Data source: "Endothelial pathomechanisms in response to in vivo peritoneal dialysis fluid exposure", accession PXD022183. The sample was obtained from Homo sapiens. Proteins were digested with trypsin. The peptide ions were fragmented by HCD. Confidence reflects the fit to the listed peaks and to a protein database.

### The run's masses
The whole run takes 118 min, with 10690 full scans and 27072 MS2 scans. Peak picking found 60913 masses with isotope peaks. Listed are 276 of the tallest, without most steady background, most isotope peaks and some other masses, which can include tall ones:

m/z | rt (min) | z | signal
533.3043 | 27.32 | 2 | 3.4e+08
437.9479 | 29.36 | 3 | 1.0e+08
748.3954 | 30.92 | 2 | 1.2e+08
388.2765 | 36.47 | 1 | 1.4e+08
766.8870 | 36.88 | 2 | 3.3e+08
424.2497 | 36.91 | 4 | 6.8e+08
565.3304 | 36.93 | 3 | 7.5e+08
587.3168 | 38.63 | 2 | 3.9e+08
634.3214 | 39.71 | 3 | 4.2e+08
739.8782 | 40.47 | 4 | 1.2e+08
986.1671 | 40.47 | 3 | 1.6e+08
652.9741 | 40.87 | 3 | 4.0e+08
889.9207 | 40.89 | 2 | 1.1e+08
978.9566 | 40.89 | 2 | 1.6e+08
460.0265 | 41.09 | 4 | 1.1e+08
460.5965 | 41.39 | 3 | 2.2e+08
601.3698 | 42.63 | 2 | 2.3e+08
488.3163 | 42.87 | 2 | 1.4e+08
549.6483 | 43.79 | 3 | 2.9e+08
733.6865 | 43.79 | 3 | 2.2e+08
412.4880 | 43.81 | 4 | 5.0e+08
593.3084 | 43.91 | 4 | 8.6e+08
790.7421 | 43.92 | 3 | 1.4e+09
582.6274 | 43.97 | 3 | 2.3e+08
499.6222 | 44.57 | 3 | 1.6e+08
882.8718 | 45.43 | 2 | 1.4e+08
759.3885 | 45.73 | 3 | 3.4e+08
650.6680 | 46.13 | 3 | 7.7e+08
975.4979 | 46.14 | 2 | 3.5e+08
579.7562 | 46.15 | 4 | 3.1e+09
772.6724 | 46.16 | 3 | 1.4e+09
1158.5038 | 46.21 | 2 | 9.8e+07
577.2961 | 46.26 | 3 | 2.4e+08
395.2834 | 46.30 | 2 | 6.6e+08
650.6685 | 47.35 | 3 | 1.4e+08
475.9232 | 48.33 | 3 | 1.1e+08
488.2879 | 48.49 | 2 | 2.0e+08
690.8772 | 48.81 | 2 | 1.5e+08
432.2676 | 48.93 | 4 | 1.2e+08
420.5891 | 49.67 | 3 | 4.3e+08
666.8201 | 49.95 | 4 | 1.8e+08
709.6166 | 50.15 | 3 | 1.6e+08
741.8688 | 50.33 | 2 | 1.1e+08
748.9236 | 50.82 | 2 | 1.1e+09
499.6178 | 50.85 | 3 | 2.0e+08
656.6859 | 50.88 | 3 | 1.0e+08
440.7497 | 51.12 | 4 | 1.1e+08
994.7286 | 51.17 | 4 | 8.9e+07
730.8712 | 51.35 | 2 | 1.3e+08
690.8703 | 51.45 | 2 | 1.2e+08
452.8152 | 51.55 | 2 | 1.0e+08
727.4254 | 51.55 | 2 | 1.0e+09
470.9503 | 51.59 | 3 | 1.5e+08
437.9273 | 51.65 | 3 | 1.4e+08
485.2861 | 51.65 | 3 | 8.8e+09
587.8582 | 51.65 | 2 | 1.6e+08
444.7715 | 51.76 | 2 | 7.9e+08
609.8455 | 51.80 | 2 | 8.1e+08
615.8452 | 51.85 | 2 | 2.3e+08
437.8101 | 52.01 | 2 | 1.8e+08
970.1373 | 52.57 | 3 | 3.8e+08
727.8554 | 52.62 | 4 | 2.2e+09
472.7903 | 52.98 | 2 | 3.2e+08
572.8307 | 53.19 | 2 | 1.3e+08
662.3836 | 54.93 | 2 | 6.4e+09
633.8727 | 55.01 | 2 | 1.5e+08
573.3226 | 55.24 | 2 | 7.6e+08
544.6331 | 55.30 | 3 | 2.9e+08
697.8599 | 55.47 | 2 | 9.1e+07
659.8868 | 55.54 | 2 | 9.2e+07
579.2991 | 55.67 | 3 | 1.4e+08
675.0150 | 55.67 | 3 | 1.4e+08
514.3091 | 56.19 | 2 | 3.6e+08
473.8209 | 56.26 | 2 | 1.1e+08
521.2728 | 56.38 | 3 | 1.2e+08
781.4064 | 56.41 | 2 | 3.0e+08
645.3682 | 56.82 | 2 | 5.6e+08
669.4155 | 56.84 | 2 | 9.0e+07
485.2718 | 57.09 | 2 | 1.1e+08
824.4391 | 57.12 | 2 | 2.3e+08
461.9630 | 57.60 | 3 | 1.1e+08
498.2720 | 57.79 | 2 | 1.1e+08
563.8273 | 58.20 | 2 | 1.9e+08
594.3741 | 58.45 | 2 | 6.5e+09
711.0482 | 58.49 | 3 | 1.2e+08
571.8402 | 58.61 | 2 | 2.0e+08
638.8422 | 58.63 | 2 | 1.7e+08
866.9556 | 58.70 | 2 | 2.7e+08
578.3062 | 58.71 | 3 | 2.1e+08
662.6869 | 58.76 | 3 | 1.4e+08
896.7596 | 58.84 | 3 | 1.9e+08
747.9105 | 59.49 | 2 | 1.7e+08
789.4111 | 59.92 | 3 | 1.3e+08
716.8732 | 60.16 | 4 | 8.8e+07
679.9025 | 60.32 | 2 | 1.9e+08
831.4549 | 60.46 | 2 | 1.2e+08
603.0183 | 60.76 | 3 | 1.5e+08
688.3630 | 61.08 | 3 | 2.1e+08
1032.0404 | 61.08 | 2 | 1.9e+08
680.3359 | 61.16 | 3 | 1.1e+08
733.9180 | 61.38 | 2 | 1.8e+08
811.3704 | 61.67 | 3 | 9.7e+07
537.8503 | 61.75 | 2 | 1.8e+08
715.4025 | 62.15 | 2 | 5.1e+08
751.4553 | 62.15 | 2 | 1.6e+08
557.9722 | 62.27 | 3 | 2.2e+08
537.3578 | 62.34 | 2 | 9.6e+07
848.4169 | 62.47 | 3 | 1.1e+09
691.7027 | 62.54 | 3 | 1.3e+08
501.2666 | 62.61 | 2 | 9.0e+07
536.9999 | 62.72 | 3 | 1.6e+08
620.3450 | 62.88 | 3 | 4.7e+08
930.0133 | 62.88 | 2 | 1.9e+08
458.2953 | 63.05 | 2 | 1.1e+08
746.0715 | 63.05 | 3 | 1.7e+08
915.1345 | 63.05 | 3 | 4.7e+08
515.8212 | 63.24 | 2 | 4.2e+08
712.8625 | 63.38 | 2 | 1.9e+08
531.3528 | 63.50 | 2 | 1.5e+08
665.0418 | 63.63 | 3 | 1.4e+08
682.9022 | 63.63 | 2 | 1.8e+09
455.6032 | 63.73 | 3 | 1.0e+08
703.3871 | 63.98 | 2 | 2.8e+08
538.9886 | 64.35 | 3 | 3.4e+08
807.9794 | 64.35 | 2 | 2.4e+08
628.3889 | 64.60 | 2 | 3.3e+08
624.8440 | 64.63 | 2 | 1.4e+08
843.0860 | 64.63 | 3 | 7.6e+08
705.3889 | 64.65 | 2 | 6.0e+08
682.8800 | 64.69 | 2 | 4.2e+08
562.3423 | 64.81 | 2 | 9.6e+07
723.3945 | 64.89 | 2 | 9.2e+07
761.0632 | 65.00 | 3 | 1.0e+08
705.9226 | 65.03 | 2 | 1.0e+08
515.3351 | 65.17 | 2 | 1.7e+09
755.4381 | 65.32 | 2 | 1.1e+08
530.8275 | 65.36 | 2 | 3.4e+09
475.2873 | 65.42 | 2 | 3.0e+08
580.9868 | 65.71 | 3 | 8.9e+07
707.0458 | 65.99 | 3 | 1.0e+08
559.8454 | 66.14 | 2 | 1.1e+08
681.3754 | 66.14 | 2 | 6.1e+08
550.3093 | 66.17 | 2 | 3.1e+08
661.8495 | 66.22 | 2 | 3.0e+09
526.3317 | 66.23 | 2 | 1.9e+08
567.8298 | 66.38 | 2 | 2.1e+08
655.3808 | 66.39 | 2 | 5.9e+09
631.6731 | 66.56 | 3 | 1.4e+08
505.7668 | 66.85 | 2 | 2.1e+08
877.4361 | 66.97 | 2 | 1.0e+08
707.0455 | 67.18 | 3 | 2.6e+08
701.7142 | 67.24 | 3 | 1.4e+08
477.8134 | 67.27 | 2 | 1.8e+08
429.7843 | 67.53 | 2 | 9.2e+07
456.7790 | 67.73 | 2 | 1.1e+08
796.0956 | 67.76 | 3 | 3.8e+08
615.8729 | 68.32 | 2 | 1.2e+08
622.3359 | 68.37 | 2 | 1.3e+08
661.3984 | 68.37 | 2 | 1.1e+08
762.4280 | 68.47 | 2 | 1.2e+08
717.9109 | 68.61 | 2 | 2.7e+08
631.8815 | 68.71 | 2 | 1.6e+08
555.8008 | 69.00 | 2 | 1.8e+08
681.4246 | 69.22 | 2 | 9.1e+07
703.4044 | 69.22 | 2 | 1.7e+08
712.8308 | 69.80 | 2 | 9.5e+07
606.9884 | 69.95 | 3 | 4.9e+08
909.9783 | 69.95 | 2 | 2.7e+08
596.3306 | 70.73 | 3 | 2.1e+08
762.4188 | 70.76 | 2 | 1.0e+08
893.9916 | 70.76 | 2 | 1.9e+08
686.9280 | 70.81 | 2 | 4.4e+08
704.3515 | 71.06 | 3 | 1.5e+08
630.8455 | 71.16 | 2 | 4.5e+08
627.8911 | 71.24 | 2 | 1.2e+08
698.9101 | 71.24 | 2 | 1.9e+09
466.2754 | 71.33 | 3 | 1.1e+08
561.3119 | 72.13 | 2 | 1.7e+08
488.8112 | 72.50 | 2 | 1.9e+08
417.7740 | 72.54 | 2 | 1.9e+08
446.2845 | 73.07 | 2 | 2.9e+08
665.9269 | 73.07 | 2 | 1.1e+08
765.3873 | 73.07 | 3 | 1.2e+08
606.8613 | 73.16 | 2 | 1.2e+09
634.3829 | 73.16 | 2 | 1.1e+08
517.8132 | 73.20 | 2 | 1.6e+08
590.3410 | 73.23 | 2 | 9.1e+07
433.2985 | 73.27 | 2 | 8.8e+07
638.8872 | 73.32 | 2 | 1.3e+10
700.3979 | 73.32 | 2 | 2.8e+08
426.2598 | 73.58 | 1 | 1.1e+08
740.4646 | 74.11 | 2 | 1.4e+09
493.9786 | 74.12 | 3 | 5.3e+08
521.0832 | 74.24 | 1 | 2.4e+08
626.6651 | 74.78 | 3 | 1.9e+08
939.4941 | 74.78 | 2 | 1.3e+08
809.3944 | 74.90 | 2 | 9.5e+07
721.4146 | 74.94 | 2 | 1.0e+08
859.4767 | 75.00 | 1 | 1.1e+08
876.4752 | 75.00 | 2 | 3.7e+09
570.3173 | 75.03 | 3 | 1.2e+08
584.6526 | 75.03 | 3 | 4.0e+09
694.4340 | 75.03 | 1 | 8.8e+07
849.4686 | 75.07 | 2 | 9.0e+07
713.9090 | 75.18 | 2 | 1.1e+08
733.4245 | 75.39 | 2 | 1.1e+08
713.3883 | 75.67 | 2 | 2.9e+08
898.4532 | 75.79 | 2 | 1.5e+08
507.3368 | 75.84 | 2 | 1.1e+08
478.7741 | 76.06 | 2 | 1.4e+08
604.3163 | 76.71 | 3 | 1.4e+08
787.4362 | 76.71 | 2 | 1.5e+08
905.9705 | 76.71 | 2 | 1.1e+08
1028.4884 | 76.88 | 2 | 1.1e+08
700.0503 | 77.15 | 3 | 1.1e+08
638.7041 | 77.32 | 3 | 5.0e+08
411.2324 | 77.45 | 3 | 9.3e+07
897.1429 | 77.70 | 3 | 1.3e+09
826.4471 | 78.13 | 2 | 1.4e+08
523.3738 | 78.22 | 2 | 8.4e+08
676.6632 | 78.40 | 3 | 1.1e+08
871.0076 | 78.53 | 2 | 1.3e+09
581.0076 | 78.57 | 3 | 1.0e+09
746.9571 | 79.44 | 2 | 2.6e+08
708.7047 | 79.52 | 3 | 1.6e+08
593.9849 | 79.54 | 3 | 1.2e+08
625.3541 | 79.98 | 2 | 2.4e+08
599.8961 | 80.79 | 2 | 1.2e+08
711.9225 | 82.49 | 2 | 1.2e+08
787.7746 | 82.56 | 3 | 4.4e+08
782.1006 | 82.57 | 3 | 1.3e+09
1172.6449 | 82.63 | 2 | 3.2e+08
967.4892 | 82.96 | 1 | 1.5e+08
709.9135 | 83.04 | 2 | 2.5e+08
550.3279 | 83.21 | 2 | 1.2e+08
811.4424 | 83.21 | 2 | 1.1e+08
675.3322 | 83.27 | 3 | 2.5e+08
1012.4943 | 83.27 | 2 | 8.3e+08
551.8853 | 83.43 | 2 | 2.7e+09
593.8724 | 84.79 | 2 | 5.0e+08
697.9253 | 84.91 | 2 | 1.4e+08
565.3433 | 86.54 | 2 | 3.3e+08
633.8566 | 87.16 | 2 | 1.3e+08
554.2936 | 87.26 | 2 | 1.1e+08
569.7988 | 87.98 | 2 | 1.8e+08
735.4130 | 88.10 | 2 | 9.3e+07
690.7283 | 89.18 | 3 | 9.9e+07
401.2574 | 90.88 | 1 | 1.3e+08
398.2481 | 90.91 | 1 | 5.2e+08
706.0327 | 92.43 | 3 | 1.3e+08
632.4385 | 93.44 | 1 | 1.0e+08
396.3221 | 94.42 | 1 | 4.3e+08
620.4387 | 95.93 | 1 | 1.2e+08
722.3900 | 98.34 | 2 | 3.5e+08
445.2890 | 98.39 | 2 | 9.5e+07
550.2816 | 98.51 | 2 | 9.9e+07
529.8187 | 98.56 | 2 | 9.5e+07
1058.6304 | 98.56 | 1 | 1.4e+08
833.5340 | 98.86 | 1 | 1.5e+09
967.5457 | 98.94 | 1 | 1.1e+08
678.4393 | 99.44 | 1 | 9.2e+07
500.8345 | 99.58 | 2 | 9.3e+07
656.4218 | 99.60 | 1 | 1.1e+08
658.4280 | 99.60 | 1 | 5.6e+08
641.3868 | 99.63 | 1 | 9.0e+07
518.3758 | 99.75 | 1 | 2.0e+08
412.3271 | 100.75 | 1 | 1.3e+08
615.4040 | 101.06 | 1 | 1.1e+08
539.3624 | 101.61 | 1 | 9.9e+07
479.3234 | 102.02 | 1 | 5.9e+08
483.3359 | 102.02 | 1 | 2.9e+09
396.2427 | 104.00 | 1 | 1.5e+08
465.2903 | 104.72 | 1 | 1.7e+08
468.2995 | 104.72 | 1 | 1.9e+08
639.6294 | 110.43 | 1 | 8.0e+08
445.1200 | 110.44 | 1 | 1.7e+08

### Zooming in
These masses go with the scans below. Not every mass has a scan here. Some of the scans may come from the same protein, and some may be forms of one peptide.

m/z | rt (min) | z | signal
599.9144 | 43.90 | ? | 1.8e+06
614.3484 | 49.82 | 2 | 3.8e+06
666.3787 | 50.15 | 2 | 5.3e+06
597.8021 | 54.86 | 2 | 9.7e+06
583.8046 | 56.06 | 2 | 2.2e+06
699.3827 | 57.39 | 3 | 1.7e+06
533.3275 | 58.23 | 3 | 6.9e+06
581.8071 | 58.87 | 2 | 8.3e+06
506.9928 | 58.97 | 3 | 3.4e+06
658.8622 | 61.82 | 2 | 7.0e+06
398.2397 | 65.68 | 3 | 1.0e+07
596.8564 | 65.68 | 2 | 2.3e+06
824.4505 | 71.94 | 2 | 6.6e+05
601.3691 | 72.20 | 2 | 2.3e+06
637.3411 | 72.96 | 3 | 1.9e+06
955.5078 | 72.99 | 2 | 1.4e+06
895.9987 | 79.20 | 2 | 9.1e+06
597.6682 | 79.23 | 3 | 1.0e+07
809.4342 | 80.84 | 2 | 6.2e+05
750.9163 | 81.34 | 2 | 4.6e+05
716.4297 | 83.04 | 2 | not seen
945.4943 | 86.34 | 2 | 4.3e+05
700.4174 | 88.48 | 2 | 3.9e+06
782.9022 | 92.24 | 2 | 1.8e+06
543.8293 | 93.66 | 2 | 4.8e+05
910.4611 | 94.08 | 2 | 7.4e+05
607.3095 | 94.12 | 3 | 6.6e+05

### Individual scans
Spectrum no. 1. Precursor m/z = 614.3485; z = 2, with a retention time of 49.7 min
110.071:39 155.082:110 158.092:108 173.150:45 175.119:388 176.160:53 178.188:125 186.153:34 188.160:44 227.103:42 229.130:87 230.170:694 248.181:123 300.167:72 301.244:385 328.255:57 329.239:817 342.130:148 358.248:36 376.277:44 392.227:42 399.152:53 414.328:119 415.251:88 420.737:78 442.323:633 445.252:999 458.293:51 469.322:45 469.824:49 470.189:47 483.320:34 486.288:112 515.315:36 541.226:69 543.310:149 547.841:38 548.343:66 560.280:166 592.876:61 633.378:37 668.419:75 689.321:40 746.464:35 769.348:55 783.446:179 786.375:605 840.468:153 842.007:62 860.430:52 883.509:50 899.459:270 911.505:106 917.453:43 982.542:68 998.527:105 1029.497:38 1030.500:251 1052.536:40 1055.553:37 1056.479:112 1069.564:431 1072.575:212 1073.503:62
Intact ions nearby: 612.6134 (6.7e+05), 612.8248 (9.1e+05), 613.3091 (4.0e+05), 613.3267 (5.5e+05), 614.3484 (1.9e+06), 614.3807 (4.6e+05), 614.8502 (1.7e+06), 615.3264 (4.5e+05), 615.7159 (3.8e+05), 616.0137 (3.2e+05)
Annotation: y5 (445.252), b1 (329.239), intact tag (230.170), b2 (442.323), y8 (786.375), y1 (175.119), a1 (301.244), y9 (899.459), b5 (783.446), y6 (560.280), b6 (840.468), internal PED (342.130), a2 (414.328), y1-NH3 (158.092), b7 (911.505), y2-NH3 (229.130), b4 (668.419), y3-NH3 (300.167), internal PEDGAA (541.226), b8 (982.542), y8-NH3 (769.348), internal PEDG (399.152), a7 (883.509), internal PEDGA (470.189), internal PE (227.103), y7 (689.321)
ID: (tmt)-VIPEDGAAAR (confidence 99%)
Source protein: 2-oxoglutarate dehydrogenase-like, mitochondrial (OGDHL, Q9ULD0)

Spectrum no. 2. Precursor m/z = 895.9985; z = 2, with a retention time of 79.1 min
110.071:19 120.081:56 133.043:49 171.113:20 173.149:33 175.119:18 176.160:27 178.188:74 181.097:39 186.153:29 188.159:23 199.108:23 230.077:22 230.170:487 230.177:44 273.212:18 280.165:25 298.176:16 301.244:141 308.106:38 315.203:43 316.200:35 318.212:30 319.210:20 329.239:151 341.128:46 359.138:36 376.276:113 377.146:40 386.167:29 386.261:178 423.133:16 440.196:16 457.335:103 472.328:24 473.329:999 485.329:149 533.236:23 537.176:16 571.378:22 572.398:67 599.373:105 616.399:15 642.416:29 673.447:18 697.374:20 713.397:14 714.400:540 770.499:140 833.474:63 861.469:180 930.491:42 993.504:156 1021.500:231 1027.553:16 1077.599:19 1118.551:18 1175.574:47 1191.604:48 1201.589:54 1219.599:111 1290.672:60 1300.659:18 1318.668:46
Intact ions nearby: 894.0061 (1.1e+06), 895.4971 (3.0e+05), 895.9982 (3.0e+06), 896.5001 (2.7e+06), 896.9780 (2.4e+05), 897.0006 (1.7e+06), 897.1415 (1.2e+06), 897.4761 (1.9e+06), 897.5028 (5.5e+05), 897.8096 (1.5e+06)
Annotation: y2 (473.329), b5 (714.400), intact tag (230.170), b7 (1021.500), b6 (861.469), b2 (386.261), a7 (993.504), b1 (329.239), b3 (485.329), a1 (301.244), y5 (770.499), y1 (376.276), b9 (1219.599), b4 (599.373), a3 (457.335), y3 (572.398), a6 (833.474), a10 (1290.672), imm. F (120.081), b9-H2O (1201.589), imm. C(cam) (133.043), a9 (1191.604), b10 (1318.668), internal C(cam)PT-H2O (341.128), internal NDF (377.146), internal PT-H2O (181.097), internal FC(cam) (308.106), internal C(cam)PT (359.138), internal GVND (386.167), internal PTV-H2O (280.165), internal PT (199.108), a4 (571.378), internal ND (230.077), internal PT-CO (171.113), b5-NH3 (697.374), y7 (1077.599), b10-H2O (1300.659), y4 (673.447), b8 (1118.551), internal NDFC(cam) (537.176), internal DFC(cam) (423.133), internal PTV (298.176)
ID: (tmt)-VGVNDFC(cam)PTVPK(tmt) (confidence 99%)
Source protein: Asporin (ASPN, Q9BXN1)

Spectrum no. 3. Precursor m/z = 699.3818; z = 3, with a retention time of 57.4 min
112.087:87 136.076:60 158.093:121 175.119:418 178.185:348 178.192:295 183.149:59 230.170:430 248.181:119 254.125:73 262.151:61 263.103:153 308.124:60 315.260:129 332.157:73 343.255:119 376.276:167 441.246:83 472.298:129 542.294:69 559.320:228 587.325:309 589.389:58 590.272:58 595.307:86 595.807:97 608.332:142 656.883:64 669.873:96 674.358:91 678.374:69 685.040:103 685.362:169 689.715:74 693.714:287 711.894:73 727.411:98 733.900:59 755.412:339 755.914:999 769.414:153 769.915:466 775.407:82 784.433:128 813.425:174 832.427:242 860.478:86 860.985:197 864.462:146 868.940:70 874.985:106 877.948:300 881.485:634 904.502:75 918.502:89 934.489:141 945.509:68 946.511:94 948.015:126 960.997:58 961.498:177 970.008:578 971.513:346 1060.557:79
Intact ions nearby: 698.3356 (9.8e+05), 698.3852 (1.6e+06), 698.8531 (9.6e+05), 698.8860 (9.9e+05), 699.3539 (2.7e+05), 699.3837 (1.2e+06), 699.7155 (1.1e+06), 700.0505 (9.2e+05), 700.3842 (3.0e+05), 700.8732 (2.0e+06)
Annotation: y9 (881.485), intact tag (230.170), y1 (175.119), y15++ (755.412), b3 (587.325), precursor-NH3+++ (693.714), b6 (832.427), y5 (559.320), b11++ (685.362), b13++ (769.414), y9-NH3 (864.462), b9++ (608.332), a1 (315.260), b2 (472.298), y8 (784.433), y1-NH3 (158.093), b1 (343.255), y7 (727.411), b4 (674.358), imm. R-NH3 (112.087), y9++ (441.246), b5 (775.407), y14++ (711.894), y3-NH3 (332.157), y17-NH3++ (868.940), y5-NH3 (542.294), b7 (945.509), y2 (262.151), b12++ (733.900)
ID: (tmt)-IEDSTGLNRPGPAPLSSR (confidence 99%)
Source protein: Ribosome quality control complex subunit TCF25 (TCF25, Q9BQ70)

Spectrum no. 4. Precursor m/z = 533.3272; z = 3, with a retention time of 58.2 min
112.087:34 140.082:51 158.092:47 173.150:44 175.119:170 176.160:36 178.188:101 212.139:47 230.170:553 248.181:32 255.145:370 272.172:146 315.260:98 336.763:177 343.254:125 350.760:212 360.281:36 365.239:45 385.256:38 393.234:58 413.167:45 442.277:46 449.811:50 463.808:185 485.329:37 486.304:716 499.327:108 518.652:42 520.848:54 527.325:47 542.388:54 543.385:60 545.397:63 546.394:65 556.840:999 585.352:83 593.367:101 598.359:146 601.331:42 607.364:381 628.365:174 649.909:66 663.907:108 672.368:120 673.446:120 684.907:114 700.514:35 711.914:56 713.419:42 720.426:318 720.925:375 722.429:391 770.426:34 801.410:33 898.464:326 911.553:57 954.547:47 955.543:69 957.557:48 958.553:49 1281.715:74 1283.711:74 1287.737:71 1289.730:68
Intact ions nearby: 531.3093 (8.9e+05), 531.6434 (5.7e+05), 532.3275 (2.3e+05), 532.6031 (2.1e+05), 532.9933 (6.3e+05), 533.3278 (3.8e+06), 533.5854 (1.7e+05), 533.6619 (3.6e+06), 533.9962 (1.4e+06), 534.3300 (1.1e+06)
Annotation: b6++ (556.840), y4 (486.304), intact tag (230.170), b7++ (607.364), y2-NH3 (255.145), y8 (898.464), b2++ (350.760), b4++ (463.808), y9++ (628.365), y1 (175.119), b7-H2O++ (598.359), y2 (272.172), b1 (343.254), y6 (672.368), b8++ (663.907), b5++ (499.327), a1 (315.260), y1-NH3 (158.092), precursor-H2O+++ (527.325), internal PEAD (413.167), y5 (601.331), y3 (385.256), b2 (700.514), imm. R-NH3 (112.087), y7 (801.410)
ID: (tmt)-LK(tmt)PEADTLPR (confidence 99%)
Source protein: Hepatic and glial cell adhesion molecule (HEPACAM, Q14CZ8)

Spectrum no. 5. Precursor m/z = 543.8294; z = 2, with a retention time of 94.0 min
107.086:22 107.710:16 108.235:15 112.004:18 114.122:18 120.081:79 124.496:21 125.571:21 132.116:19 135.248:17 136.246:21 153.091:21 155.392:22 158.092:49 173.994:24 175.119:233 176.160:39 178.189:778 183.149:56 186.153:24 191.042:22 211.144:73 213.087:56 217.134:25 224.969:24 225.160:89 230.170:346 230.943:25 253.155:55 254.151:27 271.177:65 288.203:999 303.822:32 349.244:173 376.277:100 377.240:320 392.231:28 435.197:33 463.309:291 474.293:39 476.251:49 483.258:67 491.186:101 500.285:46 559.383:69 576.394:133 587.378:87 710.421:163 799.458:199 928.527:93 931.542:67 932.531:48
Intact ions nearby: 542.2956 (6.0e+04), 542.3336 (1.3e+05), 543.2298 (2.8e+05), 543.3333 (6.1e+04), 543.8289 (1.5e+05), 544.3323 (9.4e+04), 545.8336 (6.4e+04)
Annotation: y2 (288.203), intact tag (230.170), b1 (377.240), y1 (175.119), b5 (799.458), a1 (349.244), y6 (710.421), b3 (587.378), imm. F (120.081), internal PI (211.144), a3 (559.383), y4-NH3 (483.258), y2-NH3 (271.177), internal PI-CO (183.149), internal PD (213.087), y1-NH3 (158.092), y4 (500.285), b2 (474.293)
ID: (tmt)-FPIPDLR (confidence 95%)
Source protein: Autophagy-related protein 2 homolog B (ATG2B, Q96BY7)

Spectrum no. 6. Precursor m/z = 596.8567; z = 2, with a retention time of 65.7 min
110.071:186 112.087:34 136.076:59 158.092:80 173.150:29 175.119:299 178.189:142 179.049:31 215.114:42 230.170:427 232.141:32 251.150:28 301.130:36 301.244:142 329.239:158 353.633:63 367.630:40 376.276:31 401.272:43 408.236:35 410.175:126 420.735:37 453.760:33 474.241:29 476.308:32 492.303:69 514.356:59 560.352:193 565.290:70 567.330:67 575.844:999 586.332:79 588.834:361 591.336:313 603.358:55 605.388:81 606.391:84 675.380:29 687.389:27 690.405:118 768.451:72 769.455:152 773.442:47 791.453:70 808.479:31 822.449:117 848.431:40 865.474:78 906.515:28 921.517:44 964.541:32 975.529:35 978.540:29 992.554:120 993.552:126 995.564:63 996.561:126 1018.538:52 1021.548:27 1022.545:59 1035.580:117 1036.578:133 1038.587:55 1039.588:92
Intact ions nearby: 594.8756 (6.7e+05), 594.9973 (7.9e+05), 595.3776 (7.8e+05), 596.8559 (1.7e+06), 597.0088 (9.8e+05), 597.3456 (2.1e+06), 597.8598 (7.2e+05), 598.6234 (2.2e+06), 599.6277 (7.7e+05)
Annotation: intact tag (230.170), y1 (175.119), imm. H (110.071), b1 (329.239), a1 (301.244), b3 (605.388), y1-NH3 (158.092), b4 (768.451), b2 (492.303), imm. Y (136.076), y3-NH3 (408.236), imm. R-NH3 (112.087)
ID: (tmt)-VYIYHLR (confidence 95%)
Source protein: Myoferlin (MYOF, Q9NZM1)

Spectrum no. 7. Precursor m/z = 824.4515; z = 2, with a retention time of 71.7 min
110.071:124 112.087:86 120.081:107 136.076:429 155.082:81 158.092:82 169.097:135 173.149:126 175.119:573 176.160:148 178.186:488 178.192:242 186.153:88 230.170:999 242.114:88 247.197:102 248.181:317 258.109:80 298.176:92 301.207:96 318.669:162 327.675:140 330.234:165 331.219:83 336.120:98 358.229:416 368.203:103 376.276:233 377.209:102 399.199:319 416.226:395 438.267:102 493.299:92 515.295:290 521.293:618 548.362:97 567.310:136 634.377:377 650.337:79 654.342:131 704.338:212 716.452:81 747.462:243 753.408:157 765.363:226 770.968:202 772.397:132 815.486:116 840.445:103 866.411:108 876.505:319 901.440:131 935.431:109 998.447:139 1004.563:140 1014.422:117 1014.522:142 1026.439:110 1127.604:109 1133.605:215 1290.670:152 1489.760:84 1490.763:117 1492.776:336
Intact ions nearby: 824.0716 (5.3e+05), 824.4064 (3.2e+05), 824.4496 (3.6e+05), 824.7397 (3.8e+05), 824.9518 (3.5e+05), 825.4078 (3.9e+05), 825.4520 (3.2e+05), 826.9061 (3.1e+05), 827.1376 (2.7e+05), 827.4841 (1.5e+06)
Annotation: intact tag (230.170), b2 (521.293), y1 (175.119), imm. Y (136.076), b1 (358.229), y4 (416.226), b3 (634.377), b5 (876.505), y4-NH3 (399.199), y5 (515.295), b4 (747.462), b7 (1133.605), a1 (330.234), y11 (1290.670), y9 (1014.522), b6 (1004.563), y7 (772.397), y8 (901.440), y10 (1127.604), a2 (493.299), internal PGS (242.114), imm. R-NH3 (112.087), y1-NH3 (158.092), internal PG (155.082), internal EQ (258.109)
ID: (tmt)-QYLLEQEVPGSR (confidence 99%)
Source protein: EH domain-containing protein 2 (EHD2, Q9NZN4)

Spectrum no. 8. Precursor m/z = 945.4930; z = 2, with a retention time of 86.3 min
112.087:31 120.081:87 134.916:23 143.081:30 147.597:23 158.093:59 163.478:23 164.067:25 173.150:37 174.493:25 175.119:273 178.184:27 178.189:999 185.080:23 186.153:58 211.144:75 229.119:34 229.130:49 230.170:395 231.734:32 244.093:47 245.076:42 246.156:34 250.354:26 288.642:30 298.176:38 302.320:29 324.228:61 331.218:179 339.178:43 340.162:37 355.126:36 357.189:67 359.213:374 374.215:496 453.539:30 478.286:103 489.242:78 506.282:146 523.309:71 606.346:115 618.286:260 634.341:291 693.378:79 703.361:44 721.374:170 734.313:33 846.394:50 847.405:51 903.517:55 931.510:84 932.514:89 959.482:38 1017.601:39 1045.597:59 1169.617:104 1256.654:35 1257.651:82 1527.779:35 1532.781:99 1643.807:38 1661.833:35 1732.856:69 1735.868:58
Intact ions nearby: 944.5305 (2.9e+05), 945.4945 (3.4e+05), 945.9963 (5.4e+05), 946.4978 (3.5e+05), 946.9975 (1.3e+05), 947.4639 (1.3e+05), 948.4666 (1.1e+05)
Annotation: y3 (374.215), intact tag (230.170), b1 (359.213), b3 (634.341), y1 (175.119), y5 (618.286), a1 (331.218), b4 (721.374), b2 (506.282), a3 (606.346), y10 (1169.617), a2 (478.286), b6 M+1 (932.514), imm. F (120.081), b6 (931.510), a4 (693.378), y4 (489.242), internal PL (211.144), y3-NH3 (357.189), internal PLI (324.228), y1-NH3 (158.093), a6 (903.517), y7 M+1 (847.405), y7 (846.394), y2-NH3 (229.130), internal DQ (244.093), b4-H2O (703.361), internal DE (245.076), y8 (959.482), internal SPL (298.176), y11 (1256.654), y2 (246.156), internal LD (229.119), imm. R-NH3 (112.087)
ID: (tmt)-EFQSPLILDEDQAR (confidence 99%)
Source protein: UDP-N-acetylhexosamine pyrophosphorylase-like protein 1 (UAP1L1, Q3KQV9)

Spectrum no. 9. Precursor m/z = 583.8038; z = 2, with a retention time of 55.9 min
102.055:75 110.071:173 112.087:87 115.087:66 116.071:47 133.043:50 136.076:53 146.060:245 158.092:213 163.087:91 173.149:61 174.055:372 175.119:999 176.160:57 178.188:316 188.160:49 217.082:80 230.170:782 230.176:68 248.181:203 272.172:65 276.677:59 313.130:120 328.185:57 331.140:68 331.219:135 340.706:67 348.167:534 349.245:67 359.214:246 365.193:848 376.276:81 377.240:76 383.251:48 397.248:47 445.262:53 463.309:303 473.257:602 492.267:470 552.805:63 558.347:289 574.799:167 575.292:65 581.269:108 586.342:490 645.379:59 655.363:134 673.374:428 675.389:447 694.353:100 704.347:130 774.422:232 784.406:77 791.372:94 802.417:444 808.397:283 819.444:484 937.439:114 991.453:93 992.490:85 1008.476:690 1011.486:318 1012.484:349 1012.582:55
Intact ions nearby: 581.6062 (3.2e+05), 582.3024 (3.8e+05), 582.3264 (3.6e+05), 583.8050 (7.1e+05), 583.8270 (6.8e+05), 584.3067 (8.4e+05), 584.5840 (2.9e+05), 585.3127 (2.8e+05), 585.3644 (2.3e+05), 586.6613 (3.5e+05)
Annotation: y1 (175.119), y2 (365.193), intact tag (230.170), b2 (473.257), y2-NH3 (348.167), b3 (586.342), b5 (802.417), b4 (673.374), a3 (558.347), y6 (808.397), b1 (359.214), a5 (774.422), y1-NH3 (158.092), precursor-H2O++ (574.799), a1 (331.219), b4-H2O (655.363), y4 (581.269), y5 (694.353), y6-NH3 (791.372), imm. R-NH3 (112.087), b6 (992.490), internal SE (217.082), b5-H2O (784.406), imm. E (102.055), precursor-NH3++ (575.292), a4 (645.379), a2 (445.262)
ID: (tmt)-ENISEW(kyn)R (confidence 90%)
Source protein: Ribose-phosphate pyrophosphokinase 1 (PRPS1, P60891)

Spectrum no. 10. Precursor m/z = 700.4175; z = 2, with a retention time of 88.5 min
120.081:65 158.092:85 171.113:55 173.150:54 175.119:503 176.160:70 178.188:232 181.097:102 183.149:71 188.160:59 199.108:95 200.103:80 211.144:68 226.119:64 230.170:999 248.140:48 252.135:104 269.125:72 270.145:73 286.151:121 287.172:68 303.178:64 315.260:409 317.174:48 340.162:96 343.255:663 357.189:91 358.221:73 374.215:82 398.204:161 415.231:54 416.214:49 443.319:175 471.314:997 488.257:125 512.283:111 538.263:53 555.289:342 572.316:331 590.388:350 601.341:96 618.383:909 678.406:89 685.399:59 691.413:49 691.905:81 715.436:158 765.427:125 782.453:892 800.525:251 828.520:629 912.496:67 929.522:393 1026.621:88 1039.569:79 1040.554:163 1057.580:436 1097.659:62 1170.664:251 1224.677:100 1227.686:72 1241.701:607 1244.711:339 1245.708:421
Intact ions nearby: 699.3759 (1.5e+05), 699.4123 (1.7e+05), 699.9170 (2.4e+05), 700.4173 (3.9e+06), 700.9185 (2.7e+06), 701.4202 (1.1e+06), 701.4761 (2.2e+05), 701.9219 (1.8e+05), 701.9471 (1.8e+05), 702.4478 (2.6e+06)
Annotation: intact tag (230.170), b2 (471.314), b3 (618.383), y7 (782.453), b1 (343.255), b5 (828.520), y1 (175.119), y9 (1057.580), a1 (315.260), y8 (929.522), a3 (590.388), y5-NH3 (555.289), y5 (572.316), a5 (800.525), a2 (443.319), y9-NH3 (1040.554), internal PTAQ (398.204), b4 (715.436), y7-NH3 (765.427), y2-NH3 (286.151), internal PTA-H2O (252.135), internal PT-H2O (181.097), internal PT (199.108), y3-NH3 (357.189), b7 (1026.621), y1-NH3 (158.092), y3 (374.215), precursor-NH3++ (691.905), internal AQ (200.103), y9-H2O (1039.569), internal PTA (270.145), internal PL-CO (183.149), internal PL (211.144), y8-NH3 (912.496), imm. F (120.081), y2 (303.178), b8 (1097.659), y6 (685.399), internal PT-CO (171.113), precursor-H2O++ (691.413)
ID: (tmt)-LQFPLPTAQR (confidence 99%)
Source protein: Galactokinase (GALK1, P51570)

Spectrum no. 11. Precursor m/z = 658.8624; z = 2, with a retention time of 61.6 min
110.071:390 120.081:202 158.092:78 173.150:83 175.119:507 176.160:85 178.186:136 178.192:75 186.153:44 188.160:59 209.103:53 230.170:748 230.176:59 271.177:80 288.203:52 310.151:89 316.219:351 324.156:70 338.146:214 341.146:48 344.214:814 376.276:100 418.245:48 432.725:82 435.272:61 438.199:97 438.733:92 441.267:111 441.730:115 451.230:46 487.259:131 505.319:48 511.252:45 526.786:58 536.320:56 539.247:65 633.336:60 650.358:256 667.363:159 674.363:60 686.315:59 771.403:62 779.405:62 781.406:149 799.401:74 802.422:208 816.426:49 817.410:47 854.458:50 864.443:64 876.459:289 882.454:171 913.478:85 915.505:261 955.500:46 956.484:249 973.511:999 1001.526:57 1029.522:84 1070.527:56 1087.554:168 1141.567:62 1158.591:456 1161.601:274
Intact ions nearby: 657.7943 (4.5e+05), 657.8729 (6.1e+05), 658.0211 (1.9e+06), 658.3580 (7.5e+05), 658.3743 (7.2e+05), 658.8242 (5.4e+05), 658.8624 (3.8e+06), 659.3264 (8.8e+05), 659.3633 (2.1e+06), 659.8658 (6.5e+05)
Annotation: y8 (973.511), b1 (344.214), intact tag (230.170), y1 (175.119), a1 (316.219), y7 (876.459), y5 (650.358), y8-NH3 (956.484), imm. F (120.081), b6 (882.454), b4 (667.363), b5 (781.406), y8++ (487.259), b2 (441.267), internal PPEN (438.199), y7++ (438.733), b7 (1029.522), y2-NH3 (271.177), y1-NH3 (158.092), internal PPE (324.156), internal PPENT (539.247), b6-H2O (864.443), y6 (779.405), y3 (435.272), y5-NH3 (633.336), internal PPENTF (686.315), a7 (1001.526), y4 (536.320), y2 (288.203), a6 (854.458), internal PEN (341.146), y3-NH3 (418.245), y8-H2O (955.500)
ID: (tmt)-NPPENTFLR (confidence 99%)
Source protein: Protein 4.2 (EPB42, P16452)

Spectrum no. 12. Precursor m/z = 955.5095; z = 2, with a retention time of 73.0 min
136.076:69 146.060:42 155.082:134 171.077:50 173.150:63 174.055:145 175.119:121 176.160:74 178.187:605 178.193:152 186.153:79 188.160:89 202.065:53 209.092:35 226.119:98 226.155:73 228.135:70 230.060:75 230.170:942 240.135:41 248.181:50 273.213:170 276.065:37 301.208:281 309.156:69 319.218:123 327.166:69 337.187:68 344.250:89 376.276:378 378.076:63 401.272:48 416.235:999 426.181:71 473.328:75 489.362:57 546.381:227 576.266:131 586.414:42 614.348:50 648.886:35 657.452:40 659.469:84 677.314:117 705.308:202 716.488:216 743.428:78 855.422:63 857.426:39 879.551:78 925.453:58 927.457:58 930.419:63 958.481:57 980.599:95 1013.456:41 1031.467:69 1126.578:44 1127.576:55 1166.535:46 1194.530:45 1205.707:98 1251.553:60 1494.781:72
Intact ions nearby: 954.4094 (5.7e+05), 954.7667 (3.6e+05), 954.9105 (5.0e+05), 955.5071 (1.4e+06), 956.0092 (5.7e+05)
Annotation: b2 (416.235), intact tag (230.170), y1 (376.276), b1 (301.208), y3 (546.381), y5 (716.488), b4 (705.308), a1 (273.213), b3 (576.266), a4 (677.314), internal PQ (226.119), y9 (1205.707), y7 (980.599), y4 (659.469), y6 (879.551), y11 (1494.781), internal GIG (228.135), imm. Y (136.076), b7 (1031.467), internal PQT (327.166), internal PQT-H2O (309.156), b6 (930.419), b9 (1251.553), y2 (489.362), a8 (1166.535), b8 (1194.530), b7-H2O (1013.456), internal N(deam)C(cam) (276.065)
ID: (tmt)-AN(deam)C(cam)EPQTYGIGLK(tmt) (confidence 99%)
Source protein: Electron transfer flavoprotein-ubiquinone oxidoreductase, mitochondrial (ETFDH, Q16134)

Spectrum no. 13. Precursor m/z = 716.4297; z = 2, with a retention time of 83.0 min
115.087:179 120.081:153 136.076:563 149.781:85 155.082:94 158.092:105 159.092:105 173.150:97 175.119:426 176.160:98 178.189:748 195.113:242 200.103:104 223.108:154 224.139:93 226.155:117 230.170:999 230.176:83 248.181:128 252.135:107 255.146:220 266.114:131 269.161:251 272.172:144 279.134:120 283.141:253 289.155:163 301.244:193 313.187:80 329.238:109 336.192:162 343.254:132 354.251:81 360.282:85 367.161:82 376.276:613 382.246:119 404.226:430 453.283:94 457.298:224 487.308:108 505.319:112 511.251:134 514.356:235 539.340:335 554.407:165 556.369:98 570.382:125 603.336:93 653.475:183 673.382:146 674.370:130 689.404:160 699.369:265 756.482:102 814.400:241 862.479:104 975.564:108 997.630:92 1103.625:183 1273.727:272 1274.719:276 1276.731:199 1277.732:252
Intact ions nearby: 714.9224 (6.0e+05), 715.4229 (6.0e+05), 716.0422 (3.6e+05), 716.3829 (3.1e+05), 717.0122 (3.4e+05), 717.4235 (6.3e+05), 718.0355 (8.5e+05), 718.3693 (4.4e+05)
Annotation: intact tag (230.170), imm. Y (136.076), y1 (175.119), b2 (457.298), y2-NH3 (255.146), a1 (301.244), y10 (1103.625), y2 (272.172), b3 (570.382), b1 (329.238), y9 (975.564), y1-NH3 (158.092), y8 (862.479), b5 (756.482), b8 (997.630)
ID: (tmt)-VQIVSAIGYPR (confidence 99%)
Source protein: NFX1-type zinc finger-containing protein 1 (ZNFX1, Q9P2E3)

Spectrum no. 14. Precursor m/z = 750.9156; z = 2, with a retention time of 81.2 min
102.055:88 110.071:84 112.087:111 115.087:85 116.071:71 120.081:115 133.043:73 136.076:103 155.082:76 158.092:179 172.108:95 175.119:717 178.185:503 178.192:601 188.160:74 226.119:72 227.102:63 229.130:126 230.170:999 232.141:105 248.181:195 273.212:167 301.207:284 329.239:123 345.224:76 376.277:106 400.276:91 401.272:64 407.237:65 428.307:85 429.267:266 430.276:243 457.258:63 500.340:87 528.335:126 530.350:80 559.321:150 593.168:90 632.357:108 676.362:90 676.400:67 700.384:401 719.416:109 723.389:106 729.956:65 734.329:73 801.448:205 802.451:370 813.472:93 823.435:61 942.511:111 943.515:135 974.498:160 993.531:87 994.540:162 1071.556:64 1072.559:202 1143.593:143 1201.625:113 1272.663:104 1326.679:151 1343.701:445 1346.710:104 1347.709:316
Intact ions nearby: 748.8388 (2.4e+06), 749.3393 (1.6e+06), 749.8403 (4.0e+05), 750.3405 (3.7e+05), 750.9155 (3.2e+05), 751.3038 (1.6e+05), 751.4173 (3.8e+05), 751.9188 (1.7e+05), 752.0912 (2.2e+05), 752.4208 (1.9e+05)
Annotation: intact tag (230.170), y1 (175.119), b5 (700.384), b1 (301.207), b2 (429.267), y4 (430.276), y7 (801.448), y10 (1072.559), y1-NH3 (158.092), a1 (273.212), y5 (559.321), y2-NH3 (229.130), b3 (528.335), b7 (942.511), imm. R-NH3 (112.087), b6 (813.472), imm. E (102.055), a3 (500.340), a2 (401.272), b8 (1071.556)
ID: (tmt)-AQVGDLEEALAR (confidence 99%)
Source protein: Coiled-coil domain-containing protein 102A (CCDC102A, Q96A19)

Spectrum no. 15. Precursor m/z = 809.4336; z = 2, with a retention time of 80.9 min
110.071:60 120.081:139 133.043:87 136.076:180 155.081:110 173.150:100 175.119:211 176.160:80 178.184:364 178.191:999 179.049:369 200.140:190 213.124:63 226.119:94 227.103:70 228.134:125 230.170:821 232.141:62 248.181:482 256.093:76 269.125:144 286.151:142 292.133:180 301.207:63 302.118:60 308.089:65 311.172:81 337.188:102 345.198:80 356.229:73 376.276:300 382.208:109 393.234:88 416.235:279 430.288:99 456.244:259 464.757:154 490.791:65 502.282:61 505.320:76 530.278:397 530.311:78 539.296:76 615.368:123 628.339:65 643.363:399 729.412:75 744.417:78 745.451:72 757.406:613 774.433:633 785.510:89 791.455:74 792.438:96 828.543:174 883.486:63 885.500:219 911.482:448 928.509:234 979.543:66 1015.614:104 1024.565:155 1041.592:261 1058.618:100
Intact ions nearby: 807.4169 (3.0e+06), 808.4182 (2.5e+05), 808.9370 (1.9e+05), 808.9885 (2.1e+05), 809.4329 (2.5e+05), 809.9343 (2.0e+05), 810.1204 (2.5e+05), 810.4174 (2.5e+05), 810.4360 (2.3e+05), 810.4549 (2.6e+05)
Annotation: no ion series assigned
ID: not identified

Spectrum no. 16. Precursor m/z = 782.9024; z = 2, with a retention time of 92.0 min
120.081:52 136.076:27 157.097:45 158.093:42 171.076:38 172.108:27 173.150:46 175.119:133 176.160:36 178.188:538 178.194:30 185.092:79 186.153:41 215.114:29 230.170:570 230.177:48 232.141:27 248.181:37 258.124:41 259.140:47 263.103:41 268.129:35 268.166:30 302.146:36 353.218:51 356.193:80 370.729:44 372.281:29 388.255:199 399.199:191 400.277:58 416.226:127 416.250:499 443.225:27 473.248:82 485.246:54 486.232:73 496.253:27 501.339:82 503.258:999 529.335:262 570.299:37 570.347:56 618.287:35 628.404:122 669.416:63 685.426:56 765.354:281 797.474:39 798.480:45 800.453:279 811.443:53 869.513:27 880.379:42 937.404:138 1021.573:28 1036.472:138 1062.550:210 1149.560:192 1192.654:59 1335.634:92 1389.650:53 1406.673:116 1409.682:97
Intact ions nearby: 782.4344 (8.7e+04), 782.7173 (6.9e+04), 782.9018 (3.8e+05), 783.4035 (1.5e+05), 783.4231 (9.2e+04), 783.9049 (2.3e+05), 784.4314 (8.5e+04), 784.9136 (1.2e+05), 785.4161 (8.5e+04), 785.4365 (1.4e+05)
Annotation: y5 (503.258), intact tag (230.170), b1 (416.250), y7 (765.354), b5 (800.453), b2 (529.335), b7 (1062.550), a1 (388.255), y4-NH3 (399.199), y9 (937.404), y10 (1036.472), y1 (175.119), y4 (416.226), b3 (628.404), a2 (501.339), internal SP (185.092), y5-NH3 (486.232), b4 (685.426), y5-H2O (485.246), imm. F (120.081), internal VG (157.097), y1-NH3 (158.093), y8 (880.379), internal DF (263.103), y3-NH3 (302.146), y6 (618.287), y2-NH3 (215.114), y2 (232.141)
ID: (tmt)-WIVGDFDSPSGR (confidence 99%)
Source protein: UDP-glucose:glycoprotein glucosyltransferase 1 (UGGT1, Q9NYU2)

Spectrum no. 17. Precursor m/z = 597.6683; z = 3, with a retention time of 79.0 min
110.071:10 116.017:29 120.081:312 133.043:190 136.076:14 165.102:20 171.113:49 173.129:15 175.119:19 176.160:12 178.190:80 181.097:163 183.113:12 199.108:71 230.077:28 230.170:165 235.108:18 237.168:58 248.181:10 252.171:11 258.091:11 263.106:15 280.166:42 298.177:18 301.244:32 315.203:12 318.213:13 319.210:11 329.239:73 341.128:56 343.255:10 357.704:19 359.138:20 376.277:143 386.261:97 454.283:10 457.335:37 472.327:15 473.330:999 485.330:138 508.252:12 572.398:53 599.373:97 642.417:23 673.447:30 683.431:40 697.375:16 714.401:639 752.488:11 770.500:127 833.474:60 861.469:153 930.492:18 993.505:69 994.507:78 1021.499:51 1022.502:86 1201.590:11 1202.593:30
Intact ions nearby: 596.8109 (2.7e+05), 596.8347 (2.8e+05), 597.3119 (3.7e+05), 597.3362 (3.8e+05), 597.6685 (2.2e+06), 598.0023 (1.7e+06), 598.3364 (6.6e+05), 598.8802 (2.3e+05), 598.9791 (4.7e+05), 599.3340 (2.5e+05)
Same neutral mass as scan 2, at another charge and at about the same time. Recurring here: that scan's b5, b6, b7, y1, y2, y3, y4 and y5.
Annotation: y2 (473.330), b5 (714.401), imm. F (120.081), imm. C(cam) (133.043), intact tag (230.170), internal PT-H2O (181.097), b6 (861.469), y1 (376.277), b3 (485.330), y5 (770.500), b4 (599.373), b2 (386.261), a7 M+1 (994.507), b1 (329.239), internal PT (199.108), a7 (993.505), a6 (833.474), y2++ (237.168), internal C(cam)PT-H2O (341.128), y3 (572.398), b7 (1021.499), internal PT-CO (171.113), internal PTV-H2O (280.166), a3 (457.335), a1 (301.244), y4 (673.447), internal ND (230.077), internal C(cam)PT (359.138), internal PTV (298.177), b5-NH3 (697.375), y5-H2O (752.488), b9-H2O (1201.590), internal C(cam)P (258.091)
ID: (tmt)-VGVNDFC(cam)PTVPK(tmt) (confidence 99%)
Source protein: Asporin (ASPN, Q9BXN1)

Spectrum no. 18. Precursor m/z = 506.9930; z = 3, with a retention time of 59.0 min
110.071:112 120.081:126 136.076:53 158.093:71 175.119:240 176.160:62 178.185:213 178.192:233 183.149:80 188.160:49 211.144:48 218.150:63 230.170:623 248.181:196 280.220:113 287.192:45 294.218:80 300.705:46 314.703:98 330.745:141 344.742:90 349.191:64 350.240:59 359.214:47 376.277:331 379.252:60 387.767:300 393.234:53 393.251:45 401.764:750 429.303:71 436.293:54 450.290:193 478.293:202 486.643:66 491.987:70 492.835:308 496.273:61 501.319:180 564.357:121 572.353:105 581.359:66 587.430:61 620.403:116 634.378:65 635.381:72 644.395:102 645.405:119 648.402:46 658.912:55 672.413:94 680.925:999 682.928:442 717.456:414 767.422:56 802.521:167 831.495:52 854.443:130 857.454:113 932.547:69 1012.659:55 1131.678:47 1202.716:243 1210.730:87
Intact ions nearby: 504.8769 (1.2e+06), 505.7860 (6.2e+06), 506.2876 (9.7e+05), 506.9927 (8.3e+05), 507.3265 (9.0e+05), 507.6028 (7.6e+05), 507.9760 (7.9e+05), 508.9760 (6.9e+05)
Annotation: b3++ (401.764), intact tag (230.170), y4 (717.456), y1 (376.277), b4++ (450.290), precursor-NH3+++ (501.319), b3 (802.521), y3 (620.403), b6++ (572.353), b2++ (344.742), b1++ (294.218), y6 (932.547), b1 (587.430), b5 (1012.659), y5 (831.495), b3-NH3++ (393.251)
ID: (tmt)-K(tmt)TNPLMK(tmt) (confidence 99%)
Source protein: Cytochrome b (MT-CYB, P00156)

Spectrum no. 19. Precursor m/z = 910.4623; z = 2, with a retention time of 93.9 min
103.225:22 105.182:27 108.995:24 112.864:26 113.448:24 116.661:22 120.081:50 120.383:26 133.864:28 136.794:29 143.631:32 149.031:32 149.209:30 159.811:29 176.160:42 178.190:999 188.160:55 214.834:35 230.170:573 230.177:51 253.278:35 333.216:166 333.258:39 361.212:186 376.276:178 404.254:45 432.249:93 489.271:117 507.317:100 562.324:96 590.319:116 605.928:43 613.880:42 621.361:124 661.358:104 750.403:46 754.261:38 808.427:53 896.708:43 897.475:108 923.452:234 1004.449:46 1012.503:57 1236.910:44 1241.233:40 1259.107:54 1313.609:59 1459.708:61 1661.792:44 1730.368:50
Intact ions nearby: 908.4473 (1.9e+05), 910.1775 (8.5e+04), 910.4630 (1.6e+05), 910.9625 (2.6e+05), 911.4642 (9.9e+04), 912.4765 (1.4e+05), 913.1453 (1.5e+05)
Annotation: intact tag (230.170), b7 (923.452), b1 (361.212), y1 (376.276), a1 (333.216), y3 (621.361), b3 (489.271), b4 (590.319), y5 (897.475), b5 (661.358), y2 (507.317), a4 (562.324), b2 (432.249), y11 (1459.708), b10 (1313.609), y6 (1012.503), b6 (808.427), imm. F (120.081), y4 (750.403), a2 (404.254)
ID: (tmt)-MAGTAFDFENMK(tmt) (confidence 99%)
Source protein: Rab GDP dissociation inhibitor alpha (GDI1, P31150)

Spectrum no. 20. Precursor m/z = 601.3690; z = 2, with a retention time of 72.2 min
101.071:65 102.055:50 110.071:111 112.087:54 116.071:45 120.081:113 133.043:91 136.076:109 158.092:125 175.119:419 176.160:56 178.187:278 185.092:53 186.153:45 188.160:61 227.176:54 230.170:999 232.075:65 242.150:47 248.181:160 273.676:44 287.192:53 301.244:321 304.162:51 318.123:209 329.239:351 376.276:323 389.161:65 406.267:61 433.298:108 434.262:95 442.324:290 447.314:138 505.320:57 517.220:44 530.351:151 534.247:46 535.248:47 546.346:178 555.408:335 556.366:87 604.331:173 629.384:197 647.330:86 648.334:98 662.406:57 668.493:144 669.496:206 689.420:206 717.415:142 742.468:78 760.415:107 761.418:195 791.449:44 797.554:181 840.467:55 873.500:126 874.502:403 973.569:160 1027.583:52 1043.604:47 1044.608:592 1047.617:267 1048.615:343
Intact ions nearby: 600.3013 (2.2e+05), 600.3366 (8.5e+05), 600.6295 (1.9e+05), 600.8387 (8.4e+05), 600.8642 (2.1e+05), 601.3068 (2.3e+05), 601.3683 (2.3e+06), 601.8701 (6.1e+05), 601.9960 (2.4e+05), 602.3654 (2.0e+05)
Annotation: intact tag (230.170), y1 (175.119), b1 (329.239), b3 (555.408), a1 (301.244), b2 (442.324), y2-NH3 (318.123), b4 (668.493), y7 (873.500), y1-NH3 (158.092), y6 (760.415), imm. C(cam) (133.043), y5 (647.330), imm. Q (101.071), y3-NH3 (389.161), imm. R-NH3 (112.087), y4 (534.247), y4-NH3 (517.220)
ID: (tmt)-VIIIQAC(cam)R (confidence 99%)
Source protein: Caspase-1 (CASP1, P29466)

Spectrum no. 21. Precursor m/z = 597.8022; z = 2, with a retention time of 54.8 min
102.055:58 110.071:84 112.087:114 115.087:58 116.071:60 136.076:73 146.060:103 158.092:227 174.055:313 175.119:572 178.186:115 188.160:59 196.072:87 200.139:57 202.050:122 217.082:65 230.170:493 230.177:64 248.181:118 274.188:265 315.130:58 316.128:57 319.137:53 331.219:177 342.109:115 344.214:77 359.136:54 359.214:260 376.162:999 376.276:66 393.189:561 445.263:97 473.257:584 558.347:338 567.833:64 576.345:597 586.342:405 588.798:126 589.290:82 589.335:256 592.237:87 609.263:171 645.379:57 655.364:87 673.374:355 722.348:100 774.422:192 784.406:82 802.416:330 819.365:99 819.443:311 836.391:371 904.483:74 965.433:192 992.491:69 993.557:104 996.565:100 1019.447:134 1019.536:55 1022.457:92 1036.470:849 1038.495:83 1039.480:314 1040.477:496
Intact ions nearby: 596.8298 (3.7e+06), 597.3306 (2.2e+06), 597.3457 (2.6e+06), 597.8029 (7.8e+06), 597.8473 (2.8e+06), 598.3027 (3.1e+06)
Relative to scan 9, this peptide measures about 28.00 Da heavier. The peaks in common include that scan's b1, b2, b3, b4, b5 and y1. Shifted by that mass: scan 9's y2 to 393.189, y4 to 609.263, y5 to 722.348, y6 to 836.391.
Annotation: y2-NH3 (376.162), b2 (473.257), y1 (175.119), y2 (393.189), intact tag (230.170), b3 (586.342), y6 (836.391), b4 (673.374), a3 (558.347), b5 (802.416), b1 (359.214), y1-NH3 (158.092), a5 (774.422), a1 (331.219), y4 (609.263), precursor-H2O++ (588.798), imm. R-NH3 (112.087), y5 (722.348), y6-NH3 (819.365), a2 (445.263), y4-NH3 (592.237), b4-H2O (655.364), precursor-NH3++ (589.290), b5-H2O (784.406), internal SE (217.082), imm. E (102.055), a4 (645.379)
ID: (tmt)-ENISEW(diox)R (confidence 90%)
Source protein: Ribose-phosphate pyrophosphokinase 1 (PRPS1, P60891)

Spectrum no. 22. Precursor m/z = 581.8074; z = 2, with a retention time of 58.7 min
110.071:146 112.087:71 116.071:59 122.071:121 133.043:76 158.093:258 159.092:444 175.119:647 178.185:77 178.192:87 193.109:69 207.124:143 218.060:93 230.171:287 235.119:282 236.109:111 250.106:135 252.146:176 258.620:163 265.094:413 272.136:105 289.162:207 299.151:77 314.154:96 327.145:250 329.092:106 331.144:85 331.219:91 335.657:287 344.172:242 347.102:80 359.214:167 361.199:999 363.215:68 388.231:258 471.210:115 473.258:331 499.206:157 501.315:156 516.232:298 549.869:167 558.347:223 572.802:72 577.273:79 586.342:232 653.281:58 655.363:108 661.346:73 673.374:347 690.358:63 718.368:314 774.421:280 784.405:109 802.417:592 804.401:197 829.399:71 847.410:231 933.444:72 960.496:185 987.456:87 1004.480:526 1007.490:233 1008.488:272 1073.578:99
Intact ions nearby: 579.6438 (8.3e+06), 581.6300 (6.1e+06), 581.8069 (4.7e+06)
Against scan 9, the neutral mass is about 3.99 Da lighter. Recurring here: that scan's b1, b2, b3, b4, b5 and y1. Moved by the same mass: that scan's y2 to 361.199, y4 to 577.273, y5 to 690.358, y6 to 804.401.
Annotation: y2 (361.199), y1 (175.119), b5 (802.417), imm. W (159.092), b4 (673.374), b2 (473.258), intact tag (230.171), a5 (774.421), y1-NH3 (158.093), y2-NH3 (344.172), b3 (586.342), a3 (558.347), y6 (804.401), b1 (359.214), b5-H2O (784.405), b4-H2O (655.363), a1 (331.219), y4 (577.273), precursor-H2O++ (572.802), imm. R-NH3 (112.087), y5 (690.358)
ID: (tmt)-ENISEWR (confidence 99%)
Source protein: Ribose-phosphate pyrophosphokinase 1 (PRPS1, P60891)

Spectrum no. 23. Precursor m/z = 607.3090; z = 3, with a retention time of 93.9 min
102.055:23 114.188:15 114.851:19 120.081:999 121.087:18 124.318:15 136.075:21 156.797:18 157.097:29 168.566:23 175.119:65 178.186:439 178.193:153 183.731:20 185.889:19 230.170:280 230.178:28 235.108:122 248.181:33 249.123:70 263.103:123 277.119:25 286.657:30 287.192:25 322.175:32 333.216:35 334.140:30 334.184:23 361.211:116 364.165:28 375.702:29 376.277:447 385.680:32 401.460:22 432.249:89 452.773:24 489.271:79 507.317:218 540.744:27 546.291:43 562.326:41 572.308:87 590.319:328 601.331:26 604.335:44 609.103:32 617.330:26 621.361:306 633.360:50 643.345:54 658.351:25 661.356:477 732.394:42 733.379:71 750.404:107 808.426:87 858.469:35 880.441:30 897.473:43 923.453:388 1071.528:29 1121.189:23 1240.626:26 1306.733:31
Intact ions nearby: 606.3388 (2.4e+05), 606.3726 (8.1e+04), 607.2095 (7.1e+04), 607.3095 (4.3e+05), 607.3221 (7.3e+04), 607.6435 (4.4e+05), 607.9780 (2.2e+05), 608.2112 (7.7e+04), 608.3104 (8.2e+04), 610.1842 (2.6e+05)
Same neutral mass as scan 19, at another charge and at about the same time. Shared peaks include that scan's b5, b6, b7, y1, y2, y3, y4 and y5.
Annotation: imm. F (120.081), b5 (661.356), y1 (376.277), b7 (923.453), b4 (590.319), y3 (621.361), intact tag (230.170), y2 (507.317), internal FD (263.103), internal FD-CO (235.108), b1 (361.211), y4 (750.404), b2 (432.249), b6 (808.426), b4-H2O (572.308), b3 (489.271), y4-NH3 (733.379), internal FE-CO (249.123), b5-H2O (643.345), a5 (633.360), y3-NH3 (604.335), y5 (897.473), y4-H2O (732.394), a4 (562.326), a1 (333.216), y5-NH3 (880.441), internal AFD (334.140), y4++ (375.702), internal FE (277.119), imm. E (102.055)
ID: (tmt)-MAGTAFDFENMK(tmt) (confidence 99%)
Source protein: Rab GDP dissociation inhibitor alpha (GDI1, P31150)

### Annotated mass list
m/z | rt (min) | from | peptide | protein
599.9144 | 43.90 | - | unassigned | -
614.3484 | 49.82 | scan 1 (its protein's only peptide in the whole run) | (tmt)-VIPEDGAAAR | OGDHL (rests on one peptide)
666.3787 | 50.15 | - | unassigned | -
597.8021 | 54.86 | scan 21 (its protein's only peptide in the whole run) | (tmt)-ENISEW(diox)R | PRPS1 (rests on one peptide)
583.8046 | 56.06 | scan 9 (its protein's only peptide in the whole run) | (tmt)-ENISEW(kyn)R | PRPS1 (rests on one peptide)
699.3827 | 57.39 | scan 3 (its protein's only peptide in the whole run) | (tmt)-IEDSTGLNRPGPAPLSSR | TCF25 (rests on one peptide)
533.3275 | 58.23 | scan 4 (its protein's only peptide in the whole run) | (tmt)-LK(tmt)PEADTLPR | HEPACAM (rests on one peptide)
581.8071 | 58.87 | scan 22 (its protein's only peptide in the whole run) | (tmt)-ENISEWR | PRPS1 (rests on one peptide)
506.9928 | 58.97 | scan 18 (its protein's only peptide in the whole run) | (tmt)-K(tmt)TNPLMK(tmt) | MT-CYB (rests on one peptide)
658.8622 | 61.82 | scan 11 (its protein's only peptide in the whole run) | (tmt)-NPPENTFLR | EPB42 (rests on one peptide)
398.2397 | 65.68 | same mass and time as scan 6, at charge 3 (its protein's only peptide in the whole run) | (tmt)-VYIYHLR | MYOF (rests on one peptide)
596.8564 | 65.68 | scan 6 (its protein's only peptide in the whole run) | (tmt)-VYIYHLR | MYOF (rests on one peptide)
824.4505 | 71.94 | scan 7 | (tmt)-QYLLEQEVPGSR | EHD2
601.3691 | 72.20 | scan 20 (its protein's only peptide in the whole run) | (tmt)-VIIIQAC(cam)R | CASP1 (rests on one peptide)
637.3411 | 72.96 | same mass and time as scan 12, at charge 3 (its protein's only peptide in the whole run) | (tmt)-AN(deam)C(cam)EPQTYGIGLK(tmt) | ETFDH (rests on one peptide)
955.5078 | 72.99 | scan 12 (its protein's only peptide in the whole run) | (tmt)-AN(deam)C(cam)EPQTYGIGLK(tmt) | ETFDH (rests on one peptide)
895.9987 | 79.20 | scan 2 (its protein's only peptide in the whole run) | (tmt)-VGVNDFC(cam)PTVPK(tmt) | ASPN (rests on one peptide)
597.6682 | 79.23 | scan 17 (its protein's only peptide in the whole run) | (tmt)-VGVNDFC(cam)PTVPK(tmt) | ASPN (rests on one peptide)
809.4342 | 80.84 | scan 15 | unassigned | -
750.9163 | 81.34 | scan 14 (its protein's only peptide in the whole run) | (tmt)-AQVGDLEEALAR | CCDC102A (rests on one peptide)
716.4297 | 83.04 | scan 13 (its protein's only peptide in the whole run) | (tmt)-VQIVSAIGYPR | ZNFX1 (rests on one peptide)
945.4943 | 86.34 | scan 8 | (tmt)-EFQSPLILDEDQAR | UAP1L1
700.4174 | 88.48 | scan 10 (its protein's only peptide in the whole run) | (tmt)-LQFPLPTAQR | GALK1 (rests on one peptide)
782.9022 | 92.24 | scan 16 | (tmt)-WIVGDFDSPSGR | UGGT1
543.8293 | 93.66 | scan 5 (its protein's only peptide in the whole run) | (tmt)-FPIPDLR | ATG2B (rests on one peptide)
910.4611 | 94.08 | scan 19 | (tmt)-MAGTAFDFENMK(tmt) | GDI1
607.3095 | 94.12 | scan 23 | (tmt)-MAGTAFDFENMK(tmt) | GDI1